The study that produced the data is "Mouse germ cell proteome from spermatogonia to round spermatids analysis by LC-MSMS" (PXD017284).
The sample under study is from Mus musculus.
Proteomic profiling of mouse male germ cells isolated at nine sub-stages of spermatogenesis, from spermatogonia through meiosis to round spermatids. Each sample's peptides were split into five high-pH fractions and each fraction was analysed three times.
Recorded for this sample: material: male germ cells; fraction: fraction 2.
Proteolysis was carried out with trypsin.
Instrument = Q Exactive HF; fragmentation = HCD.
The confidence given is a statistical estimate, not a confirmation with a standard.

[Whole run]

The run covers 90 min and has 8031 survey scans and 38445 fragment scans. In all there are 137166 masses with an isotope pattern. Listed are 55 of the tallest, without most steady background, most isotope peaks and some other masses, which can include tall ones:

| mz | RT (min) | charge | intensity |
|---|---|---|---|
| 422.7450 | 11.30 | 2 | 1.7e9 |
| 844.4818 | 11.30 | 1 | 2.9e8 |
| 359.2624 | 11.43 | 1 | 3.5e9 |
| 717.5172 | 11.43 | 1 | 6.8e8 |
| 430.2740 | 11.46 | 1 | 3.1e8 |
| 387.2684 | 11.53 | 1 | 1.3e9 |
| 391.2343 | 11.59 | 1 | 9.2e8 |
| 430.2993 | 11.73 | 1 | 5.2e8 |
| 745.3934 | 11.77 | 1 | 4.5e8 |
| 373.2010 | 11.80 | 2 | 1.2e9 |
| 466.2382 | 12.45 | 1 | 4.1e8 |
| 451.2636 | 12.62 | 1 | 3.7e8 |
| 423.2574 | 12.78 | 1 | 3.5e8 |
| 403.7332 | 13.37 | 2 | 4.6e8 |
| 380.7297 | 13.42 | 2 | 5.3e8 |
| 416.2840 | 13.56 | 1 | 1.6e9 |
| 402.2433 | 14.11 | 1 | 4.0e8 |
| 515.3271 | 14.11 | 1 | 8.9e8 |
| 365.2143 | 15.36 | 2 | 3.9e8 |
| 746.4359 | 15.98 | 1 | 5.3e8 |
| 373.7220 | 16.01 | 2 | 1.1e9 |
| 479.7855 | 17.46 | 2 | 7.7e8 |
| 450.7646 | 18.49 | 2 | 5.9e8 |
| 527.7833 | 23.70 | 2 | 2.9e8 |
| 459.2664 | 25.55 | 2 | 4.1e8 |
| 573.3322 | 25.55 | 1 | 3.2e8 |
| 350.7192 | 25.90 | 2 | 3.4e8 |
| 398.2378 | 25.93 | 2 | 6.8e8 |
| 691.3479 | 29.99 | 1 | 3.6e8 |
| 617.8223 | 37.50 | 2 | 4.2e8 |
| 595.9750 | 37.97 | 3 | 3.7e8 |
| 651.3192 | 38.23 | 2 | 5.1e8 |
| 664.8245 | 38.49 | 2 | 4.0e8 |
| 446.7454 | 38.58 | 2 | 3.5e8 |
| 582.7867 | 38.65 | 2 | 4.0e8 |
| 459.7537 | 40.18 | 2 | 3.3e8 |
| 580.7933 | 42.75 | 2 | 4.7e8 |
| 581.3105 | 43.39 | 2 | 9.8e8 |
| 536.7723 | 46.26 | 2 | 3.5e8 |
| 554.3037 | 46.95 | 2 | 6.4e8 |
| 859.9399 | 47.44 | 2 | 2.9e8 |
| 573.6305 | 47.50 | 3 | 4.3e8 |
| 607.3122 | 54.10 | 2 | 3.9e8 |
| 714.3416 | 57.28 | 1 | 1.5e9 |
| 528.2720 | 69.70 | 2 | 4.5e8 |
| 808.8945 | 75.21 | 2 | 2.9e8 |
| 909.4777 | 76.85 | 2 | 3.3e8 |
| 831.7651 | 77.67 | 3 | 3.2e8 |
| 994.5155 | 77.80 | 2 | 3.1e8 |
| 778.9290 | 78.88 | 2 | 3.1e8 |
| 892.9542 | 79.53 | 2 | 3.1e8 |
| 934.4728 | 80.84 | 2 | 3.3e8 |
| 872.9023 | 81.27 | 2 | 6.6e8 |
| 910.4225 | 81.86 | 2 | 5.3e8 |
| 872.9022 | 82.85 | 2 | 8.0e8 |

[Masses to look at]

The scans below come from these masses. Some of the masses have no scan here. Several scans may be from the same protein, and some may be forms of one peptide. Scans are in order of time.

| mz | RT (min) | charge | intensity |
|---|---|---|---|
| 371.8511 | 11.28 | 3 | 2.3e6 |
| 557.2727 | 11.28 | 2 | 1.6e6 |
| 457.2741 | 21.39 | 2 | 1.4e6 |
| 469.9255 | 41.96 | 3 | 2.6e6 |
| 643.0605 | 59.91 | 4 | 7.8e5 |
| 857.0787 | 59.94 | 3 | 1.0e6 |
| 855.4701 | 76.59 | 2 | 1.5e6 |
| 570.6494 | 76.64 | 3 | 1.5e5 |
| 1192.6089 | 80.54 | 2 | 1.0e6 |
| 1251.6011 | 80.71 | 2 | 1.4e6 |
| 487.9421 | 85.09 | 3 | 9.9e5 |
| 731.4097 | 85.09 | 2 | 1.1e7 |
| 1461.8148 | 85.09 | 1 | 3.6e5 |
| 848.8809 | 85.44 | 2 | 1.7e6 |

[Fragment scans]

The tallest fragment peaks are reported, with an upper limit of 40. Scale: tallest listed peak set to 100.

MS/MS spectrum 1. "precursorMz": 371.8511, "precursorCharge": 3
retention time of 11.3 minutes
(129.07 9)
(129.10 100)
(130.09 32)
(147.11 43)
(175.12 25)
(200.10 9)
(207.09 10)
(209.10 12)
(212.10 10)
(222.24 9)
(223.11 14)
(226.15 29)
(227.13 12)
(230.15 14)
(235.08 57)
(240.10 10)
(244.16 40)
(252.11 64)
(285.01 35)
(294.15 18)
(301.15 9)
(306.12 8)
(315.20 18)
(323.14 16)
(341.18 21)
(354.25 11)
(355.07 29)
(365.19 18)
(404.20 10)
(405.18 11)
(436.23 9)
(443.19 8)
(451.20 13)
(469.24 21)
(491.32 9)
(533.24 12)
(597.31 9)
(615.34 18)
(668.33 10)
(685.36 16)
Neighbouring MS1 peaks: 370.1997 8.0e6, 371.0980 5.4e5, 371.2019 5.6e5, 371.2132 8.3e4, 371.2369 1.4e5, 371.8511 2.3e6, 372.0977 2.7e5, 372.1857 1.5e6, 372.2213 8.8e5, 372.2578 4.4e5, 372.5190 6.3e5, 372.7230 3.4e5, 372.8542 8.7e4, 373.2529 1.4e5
Best hit: LNHAQQQM(ox)K - 0.99
Annotated peaks: 147.11: y1, 294.15: y2, 365.19: b3, 436.23: b4, 129.10: y1-H2O, 130.09: y1-NH3, 230.15: y2-CH4SO, 404.20: y3-H2O, 405.18: y3-NH3, 533.24: y4-NH3, 685.36: y6-CH4SO

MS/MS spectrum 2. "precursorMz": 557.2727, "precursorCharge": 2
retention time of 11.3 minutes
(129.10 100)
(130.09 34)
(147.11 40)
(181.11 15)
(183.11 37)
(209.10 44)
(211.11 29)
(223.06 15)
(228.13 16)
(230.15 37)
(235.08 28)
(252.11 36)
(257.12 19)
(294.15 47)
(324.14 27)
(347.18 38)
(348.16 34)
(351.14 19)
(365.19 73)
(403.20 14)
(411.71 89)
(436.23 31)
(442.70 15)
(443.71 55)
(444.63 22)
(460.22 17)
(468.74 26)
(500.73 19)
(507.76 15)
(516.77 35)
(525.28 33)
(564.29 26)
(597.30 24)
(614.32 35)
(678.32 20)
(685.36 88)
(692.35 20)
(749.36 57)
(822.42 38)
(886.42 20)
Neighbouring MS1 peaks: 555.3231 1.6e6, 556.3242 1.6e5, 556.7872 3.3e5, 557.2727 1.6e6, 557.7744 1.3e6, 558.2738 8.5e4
The same neutral mass as scan 1, in a different charge state and at about the same time. Shared peaks include scan 1's b3, b4, y1 and y2.
Best hit: LNHAQQQM(ox)K - 0.99
Annotated peaks: 147.11: y1, 294.15: y2, 678.32: y5, 749.36: y6, 886.42: y7, 443.71: y7²⁺, 500.73: y8²⁺, 228.13: b2, 365.19: b3, 436.23: b4, 564.29: b5, 692.35: b6, 129.10: y1-H2O, 130.09: y1-NH3, 230.15: y2-CH4SO, 614.32: y5-CH4SO, 685.36: y6-CH4SO, 822.42: y7-CH4SO, 411.71: y7-CH4SO²⁺, 468.74: y8-CH4SO²⁺, 211.11: b2-NH3, 347.18: b3-H2O, 348.16: b3-NH3, 525.28: p-CH4SO²⁺, 181.11: int. HA-CO, 209.10: int. HA, 252.11: int. NH, 257.12: int. QQ

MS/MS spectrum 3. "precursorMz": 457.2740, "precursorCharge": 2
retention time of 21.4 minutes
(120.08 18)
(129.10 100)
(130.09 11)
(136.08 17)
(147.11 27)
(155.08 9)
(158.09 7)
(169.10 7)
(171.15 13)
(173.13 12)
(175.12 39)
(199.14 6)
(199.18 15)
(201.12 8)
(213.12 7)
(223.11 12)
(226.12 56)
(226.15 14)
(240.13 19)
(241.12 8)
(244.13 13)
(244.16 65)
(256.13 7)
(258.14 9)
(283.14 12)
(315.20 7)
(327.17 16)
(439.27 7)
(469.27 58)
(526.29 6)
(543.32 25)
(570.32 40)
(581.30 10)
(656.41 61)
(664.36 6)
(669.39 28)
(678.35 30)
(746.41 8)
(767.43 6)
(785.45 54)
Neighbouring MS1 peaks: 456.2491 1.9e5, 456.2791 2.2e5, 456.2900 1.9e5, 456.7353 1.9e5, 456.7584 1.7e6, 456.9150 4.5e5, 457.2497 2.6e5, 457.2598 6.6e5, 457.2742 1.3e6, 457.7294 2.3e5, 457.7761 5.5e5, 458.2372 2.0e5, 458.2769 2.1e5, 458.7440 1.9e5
Best hit: KELSPALR - 0.99
Annotated peaks: 175.12: y1, 543.32: y5, 656.41: y6, 785.45: y7, 258.14: b2, 158.09: y1-NH3, 439.27: y4-NH3, 526.29: y5-NH3, 767.43: y7-H2O, 240.13: b2-H2O, 241.12: b2-NH3, 256.13: int. SPA
Another precursor seems to contribute: GSVVTPGAPK/2 at m/z 456.76, with 147.11: y1, 244.13: b3, 244.16: y2, 315.20: y3, 469.27: y5, 570.32: y6, 669.39: y7

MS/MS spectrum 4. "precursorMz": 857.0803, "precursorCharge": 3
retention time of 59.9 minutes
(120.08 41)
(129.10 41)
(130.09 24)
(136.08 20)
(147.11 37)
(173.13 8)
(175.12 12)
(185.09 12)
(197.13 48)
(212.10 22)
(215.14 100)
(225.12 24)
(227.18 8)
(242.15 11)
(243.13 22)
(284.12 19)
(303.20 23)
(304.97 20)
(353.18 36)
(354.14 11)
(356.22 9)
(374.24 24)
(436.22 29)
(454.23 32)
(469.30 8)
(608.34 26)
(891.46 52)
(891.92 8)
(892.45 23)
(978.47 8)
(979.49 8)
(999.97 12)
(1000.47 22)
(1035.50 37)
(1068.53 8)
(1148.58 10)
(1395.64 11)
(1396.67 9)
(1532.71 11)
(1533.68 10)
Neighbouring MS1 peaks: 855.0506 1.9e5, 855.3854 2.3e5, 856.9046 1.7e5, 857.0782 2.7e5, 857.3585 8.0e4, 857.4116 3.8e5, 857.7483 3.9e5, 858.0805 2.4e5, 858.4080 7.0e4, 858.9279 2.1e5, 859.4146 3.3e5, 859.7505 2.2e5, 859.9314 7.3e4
Best hit: ELQTVSEHIHSC(cam)LGSPADSFAGVK - 0.99
Annotated peaks: 147.11: y1, 303.20: y3, 374.24: y4, 608.34: y6, 891.46: y9, 978.47: y10, 1035.50: y11, 1148.58: y12, 1395.64: y14, 1532.71: y15, 891.92: y17²⁺, 999.97: y19²⁺, 243.13: b2, 129.10: y1-H2O, 130.09: y1-NH3, 225.12: b2-H2O, 353.18: b3-H2O, 454.23: b4-H2O, 215.14: a2, 185.09: int. SP, 242.15: int. LQ, 284.12: int. PAD, 354.14: int. SEH, 120.08: imm F, 1000.47: y19²⁺ isotope

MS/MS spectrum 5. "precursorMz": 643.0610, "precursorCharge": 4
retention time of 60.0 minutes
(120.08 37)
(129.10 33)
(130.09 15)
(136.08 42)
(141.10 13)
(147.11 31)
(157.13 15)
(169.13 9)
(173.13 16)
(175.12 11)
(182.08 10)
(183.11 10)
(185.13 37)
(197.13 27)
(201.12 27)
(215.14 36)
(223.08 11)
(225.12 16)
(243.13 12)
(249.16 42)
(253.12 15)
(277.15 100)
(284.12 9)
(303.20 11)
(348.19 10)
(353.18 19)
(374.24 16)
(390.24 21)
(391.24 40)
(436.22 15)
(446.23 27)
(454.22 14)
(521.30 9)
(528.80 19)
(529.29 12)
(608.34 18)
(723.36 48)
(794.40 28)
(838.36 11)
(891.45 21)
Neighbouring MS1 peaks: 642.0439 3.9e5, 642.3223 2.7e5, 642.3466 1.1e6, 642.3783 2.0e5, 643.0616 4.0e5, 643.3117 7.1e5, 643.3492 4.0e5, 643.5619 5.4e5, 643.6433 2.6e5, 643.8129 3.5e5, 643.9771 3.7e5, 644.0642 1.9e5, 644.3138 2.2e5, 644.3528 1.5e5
Same neutral mass as scan 4, at another charge and at about the same time. The peaks in common include scan 4's b2, y1, y3, y4, y6 and y9.
Best hit: ELQTVSEHIHSC(cam)LGSPADSFAGVK - 0.90
Annotated peaks: 147.11: y1, 303.20: y3, 374.24: y4, 521.30: y5, 608.34: y6, 723.36: y7, 794.40: y8, 891.45: y9, 446.23: y9²⁺, 243.13: b2, 129.10: y1-H2O, 130.09: y1-NH3, 225.12: b2-H2O, 353.18: b3-H2O, 454.22: b4-H2O, 215.14: a2, 284.12: int. PAD, 120.08: imm F

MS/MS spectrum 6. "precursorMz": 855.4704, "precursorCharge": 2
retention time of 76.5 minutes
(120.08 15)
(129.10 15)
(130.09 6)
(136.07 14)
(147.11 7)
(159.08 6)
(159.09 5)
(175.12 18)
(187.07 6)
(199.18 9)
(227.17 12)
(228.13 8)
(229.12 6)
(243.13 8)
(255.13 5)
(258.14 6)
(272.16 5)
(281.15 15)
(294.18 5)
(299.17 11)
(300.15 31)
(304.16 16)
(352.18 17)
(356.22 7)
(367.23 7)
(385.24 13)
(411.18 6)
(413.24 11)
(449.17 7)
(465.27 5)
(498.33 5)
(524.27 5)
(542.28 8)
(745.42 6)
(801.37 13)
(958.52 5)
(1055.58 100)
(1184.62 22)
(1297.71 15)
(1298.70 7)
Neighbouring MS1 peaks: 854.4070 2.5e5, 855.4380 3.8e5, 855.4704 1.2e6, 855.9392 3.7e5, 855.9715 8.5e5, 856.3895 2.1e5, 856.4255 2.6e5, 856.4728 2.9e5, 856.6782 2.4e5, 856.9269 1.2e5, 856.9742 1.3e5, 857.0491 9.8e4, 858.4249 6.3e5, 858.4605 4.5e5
Best hit: LN(deam)ALLEPGGVLTINER - 0.95
Annotated peaks: 175.12: y1, 304.16: y2, 745.42: y6, 958.52: y9, 1055.58: y10, 1184.62: y11, 1297.71: y12, 229.12: b2, 300.15: b3, 413.24: b4, 272.16: a3, 385.24: a4, 159.08: int. N(deam)A-CO, 187.07: int. N(deam)A, 199.18: int. LL-CO, 227.17: int. LL, 228.13: int. IN, 243.13: int. LE, 356.22: int. LLE

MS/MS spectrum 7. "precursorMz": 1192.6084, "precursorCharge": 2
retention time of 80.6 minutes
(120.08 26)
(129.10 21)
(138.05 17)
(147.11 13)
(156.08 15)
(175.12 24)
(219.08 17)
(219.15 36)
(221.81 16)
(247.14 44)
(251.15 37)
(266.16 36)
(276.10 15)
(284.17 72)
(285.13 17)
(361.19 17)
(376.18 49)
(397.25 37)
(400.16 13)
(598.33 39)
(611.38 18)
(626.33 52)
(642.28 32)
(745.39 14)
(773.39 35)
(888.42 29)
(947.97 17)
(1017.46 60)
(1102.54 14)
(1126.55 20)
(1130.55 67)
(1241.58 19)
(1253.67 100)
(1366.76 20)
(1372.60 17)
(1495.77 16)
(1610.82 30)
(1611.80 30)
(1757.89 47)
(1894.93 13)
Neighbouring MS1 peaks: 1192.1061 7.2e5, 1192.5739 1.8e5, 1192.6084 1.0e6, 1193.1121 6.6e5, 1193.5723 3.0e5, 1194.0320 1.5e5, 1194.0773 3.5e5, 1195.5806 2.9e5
Best hit: FVELHFDELPSSELETILHK at M+1 - 0.99
Annotated peaks: 147.11: y1, 284.17: y2, 397.25: y3, 611.38: y5, 1253.67: y11, 1366.76: y12, 1610.82: y14, 1757.89: y15, 1894.93: y16, 947.97: y16²⁺, 247.14: b2, 376.18: b3, 626.33: b5, 773.39: b6, 888.42: b7, 1017.46: b8, 1130.55: b9, 129.10: y1-H2O, 266.16: y2-H2O, 219.15: a2, 598.33: a5, 251.15: int. LH, 285.13: int. HF, 400.16: int. HFD, 120.08: imm F

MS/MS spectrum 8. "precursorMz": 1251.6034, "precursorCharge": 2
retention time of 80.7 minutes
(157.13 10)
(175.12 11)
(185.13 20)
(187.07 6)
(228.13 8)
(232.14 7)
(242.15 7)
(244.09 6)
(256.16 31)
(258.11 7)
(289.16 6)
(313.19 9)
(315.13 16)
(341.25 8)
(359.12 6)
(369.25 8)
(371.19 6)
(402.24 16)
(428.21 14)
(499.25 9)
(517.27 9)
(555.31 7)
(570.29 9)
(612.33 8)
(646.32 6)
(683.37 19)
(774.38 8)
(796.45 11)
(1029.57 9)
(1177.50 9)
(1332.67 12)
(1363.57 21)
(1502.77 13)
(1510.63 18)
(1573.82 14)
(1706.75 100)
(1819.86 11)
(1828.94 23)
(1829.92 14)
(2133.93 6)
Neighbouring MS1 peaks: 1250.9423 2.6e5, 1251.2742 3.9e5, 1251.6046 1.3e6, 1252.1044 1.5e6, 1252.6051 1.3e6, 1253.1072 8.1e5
Best hit: ALAIGEQLPVFGEC(cam)GWQEDINR - 0.99
Annotated peaks: 175.12: y1, 289.16: y2, 402.24: y3, 517.27: y4, 646.32: y5, 774.38: y6, 1177.50: y9, 1363.57: y11, 1510.63: y12, 1706.75: y14, 185.13: b2, 256.16: b3, 369.25: b4, 555.31: b6, 683.37: b7, 796.45: b8, 157.13: a2, 341.25: a4, 187.07: int. GE, 228.13: int. IN, 242.15: int. QL, 258.11: int. EQ, 315.13: int. GEQ, 371.19: int. EQL, 428.21: int. IGEQ

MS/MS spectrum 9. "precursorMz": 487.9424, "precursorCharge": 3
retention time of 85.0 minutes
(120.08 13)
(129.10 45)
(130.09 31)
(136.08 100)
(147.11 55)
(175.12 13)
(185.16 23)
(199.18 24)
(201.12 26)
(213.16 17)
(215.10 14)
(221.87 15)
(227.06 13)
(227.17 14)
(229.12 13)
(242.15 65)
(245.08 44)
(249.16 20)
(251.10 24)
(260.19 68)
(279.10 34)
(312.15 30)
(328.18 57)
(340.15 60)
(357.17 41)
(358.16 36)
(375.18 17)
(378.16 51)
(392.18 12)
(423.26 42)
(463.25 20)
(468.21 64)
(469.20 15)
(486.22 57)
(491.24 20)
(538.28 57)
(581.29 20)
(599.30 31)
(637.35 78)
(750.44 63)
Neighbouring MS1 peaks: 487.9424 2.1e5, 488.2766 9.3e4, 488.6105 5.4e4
Best hit: EDLQILIVDYLK - 0.99
Annotated peaks: 147.11: y1, 260.19: y2, 423.26: y3, 538.28: y4, 637.35: y5, 750.44: y6, 245.08: b2, 358.16: b3, 486.22: b4, 599.30: b5, 129.10: y1-H2O, 130.09: y1-NH3, 227.06: b2-H2O, 340.15: b3-H2O, 468.21: b4-H2O, 581.29: b5-H2O, 185.16: int. IV-CO, 199.18: int. IL-CO, 201.12: int. DL-CO, 213.16: int. IV, 215.10: int. VD, 227.17: int. IL, 229.12: int. DL, 242.15: int. LQ, 251.10: int. DY-CO, 279.10: int. DY, 328.18: int. IVD, 357.17: int. DLQ, 378.16: int. VDY, 392.18: int. DYL, 491.24: int. IVDY, 136.08: imm Y

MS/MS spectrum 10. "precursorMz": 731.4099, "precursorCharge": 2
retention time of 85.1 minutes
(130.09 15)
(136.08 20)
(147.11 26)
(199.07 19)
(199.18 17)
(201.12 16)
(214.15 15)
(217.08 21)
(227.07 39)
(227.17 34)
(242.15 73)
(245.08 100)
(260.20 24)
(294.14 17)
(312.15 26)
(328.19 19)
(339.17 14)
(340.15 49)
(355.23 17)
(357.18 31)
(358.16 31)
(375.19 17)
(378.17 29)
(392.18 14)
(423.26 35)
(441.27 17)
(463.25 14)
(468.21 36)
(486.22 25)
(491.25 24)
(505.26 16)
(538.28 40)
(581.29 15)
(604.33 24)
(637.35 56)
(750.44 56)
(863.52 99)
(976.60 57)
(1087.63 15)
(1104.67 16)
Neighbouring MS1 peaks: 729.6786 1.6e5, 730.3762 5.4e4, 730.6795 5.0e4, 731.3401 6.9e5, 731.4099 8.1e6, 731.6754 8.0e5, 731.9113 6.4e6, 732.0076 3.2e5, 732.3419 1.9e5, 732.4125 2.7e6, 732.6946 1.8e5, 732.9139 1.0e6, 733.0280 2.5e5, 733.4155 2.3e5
The same neutral mass as scan 9, at another charge and at about the same time. Recurring here: that scan's b3, b4, y1, y2, y3, y4, y5 and y6.
Best hit: EDLQILIVDYLK - 0.99
Annotated peaks: 147.11: y1, 260.20: y2, 423.26: y3, 538.28: y4, 637.35: y5, 750.44: y6, 863.52: y7, 976.60: y8, 1104.67: y9, 245.08: b2, 358.16: b3, 486.22: b4, 130.09: y1-NH3, 1087.63: y9-NH3, 227.07: b2-H2O, 340.15: b3-H2O, 468.21: b4-H2O, 581.29: b5-H2O, 217.08: a2, 199.18: int. IL-CO, 214.15: int. LQ-CO, 227.17: int. IL, 242.15: int. LQ, 328.19: int. IVD, 355.23: int. LQI, 357.18: int. DLQ, 378.17: int. VDY, 392.18: int. DYL, 441.27: int. LIVD, 491.25: int. IVDY, 136.08: imm Y

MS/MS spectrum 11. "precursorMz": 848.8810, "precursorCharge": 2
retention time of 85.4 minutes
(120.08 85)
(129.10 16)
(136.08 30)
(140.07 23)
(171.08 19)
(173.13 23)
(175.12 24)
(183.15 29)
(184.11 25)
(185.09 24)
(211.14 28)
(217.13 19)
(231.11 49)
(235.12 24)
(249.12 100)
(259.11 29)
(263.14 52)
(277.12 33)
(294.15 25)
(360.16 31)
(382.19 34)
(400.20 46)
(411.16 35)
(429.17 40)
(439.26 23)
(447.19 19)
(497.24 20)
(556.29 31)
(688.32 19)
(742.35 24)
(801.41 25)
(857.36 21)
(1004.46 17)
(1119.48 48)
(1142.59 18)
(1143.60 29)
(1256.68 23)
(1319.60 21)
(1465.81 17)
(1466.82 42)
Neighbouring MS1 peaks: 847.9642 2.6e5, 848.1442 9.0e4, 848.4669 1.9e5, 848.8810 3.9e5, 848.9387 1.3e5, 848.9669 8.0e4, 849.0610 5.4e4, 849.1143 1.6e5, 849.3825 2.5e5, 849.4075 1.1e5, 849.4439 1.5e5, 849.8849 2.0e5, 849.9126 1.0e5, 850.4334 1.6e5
Best hit: EFTSIDDFWGVHPF - 0.99
Annotated peaks: 263.14: y2, 400.20: y3, 556.29: y5, 1004.46: y8, 1119.48: y9, 1319.60: y11, 277.12: b2, 382.19: y3-H2O, 259.11: b2-H2O, 360.16: b3-H2O, 447.19: b4-H2O, 249.12: a2, 235.12: int. HP, 294.15: int. GVH, 120.08: imm F

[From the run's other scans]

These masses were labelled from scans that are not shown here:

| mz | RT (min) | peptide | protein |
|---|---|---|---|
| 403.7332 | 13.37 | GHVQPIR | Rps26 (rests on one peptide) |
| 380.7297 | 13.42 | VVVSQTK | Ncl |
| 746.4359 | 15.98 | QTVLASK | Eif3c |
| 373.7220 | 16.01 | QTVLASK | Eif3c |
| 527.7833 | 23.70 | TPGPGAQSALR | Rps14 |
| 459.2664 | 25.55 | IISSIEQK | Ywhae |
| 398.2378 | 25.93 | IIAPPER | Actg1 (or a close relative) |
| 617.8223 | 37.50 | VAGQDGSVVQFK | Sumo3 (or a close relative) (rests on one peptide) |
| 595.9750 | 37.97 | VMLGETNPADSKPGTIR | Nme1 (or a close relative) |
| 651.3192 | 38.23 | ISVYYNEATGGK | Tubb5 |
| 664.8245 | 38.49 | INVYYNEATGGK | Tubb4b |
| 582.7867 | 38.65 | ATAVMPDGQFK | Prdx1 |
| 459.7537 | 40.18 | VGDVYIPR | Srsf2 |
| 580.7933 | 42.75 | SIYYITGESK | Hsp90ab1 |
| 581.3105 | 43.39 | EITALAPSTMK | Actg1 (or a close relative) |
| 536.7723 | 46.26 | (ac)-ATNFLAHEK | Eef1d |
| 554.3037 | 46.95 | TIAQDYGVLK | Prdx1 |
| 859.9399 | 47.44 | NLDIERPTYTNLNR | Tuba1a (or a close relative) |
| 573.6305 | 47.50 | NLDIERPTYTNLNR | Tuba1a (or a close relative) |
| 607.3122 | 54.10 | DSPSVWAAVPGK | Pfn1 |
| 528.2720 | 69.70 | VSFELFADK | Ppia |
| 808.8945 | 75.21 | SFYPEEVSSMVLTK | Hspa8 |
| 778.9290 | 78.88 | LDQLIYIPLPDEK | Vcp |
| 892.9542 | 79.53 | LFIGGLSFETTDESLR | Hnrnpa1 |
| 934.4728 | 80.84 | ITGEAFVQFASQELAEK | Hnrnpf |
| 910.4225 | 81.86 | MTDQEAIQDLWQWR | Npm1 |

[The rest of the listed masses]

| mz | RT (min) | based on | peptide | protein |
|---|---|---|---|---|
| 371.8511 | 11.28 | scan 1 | LNHAQQQM(ox)K | Mdn1 |
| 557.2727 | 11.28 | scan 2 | LNHAQQQM(ox)K | Mdn1 |
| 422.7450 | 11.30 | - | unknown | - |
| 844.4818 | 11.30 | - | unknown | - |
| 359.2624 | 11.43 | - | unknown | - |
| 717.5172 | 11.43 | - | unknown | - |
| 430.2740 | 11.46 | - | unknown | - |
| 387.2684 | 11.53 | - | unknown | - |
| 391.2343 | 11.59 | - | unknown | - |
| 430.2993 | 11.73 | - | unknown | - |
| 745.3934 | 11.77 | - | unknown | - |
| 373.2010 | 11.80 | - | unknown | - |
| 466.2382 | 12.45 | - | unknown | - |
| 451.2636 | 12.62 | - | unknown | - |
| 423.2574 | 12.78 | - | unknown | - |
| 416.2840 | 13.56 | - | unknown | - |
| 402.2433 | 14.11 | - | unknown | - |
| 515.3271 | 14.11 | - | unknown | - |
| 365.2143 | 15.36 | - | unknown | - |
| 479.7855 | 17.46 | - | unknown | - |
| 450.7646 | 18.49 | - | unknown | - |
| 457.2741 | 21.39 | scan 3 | KELSPALR | Mdn1 |
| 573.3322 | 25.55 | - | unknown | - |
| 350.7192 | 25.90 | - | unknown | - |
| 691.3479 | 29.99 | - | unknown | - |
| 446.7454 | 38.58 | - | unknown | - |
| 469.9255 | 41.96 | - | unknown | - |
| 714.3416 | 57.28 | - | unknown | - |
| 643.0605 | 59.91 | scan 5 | ELQTVSEHIHSC(cam)LGSPADSFAGVK | Mdn1 |
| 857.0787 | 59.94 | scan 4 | ELQTVSEHIHSC(cam)LGSPADSFAGVK | Mdn1 |
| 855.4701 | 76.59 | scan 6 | LN(deam)ALLEPGGVLTINER | Mdn1 |
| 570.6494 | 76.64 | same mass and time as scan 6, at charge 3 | LN(deam)ALLEPGGVLTINER | Mdn1 |
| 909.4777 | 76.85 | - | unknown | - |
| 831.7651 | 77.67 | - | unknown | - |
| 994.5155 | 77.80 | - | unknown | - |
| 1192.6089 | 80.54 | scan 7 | FVELHFDELPSSELETILHK at M+1 | Mdn1 |
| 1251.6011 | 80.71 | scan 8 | ALAIGEQLPVFGEC(cam)GWQEDINR | Mdn1 |
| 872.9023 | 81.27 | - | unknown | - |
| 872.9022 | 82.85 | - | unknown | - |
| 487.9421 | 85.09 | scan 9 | EDLQILIVDYLK | Mdn1 |
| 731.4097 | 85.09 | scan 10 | EDLQILIVDYLK | Mdn1 |
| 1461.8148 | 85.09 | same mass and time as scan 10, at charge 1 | EDLQILIVDYLK | Mdn1 |
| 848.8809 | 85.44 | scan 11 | EFTSIDDFWGVHPF | Mdn1 |

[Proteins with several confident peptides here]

- Scans 1, 2, 3, 4, 5, 6, 7, 8, 9, 10 and 11: 8 peptides of Midasin (Mdn1, A2ANY6). These scans cover residues 796-804, 910-921, 1211-1230, 1525-1532, 1691-1704, 2250-2265, 2768-2791 and 2821-2842 of its 5589 residues.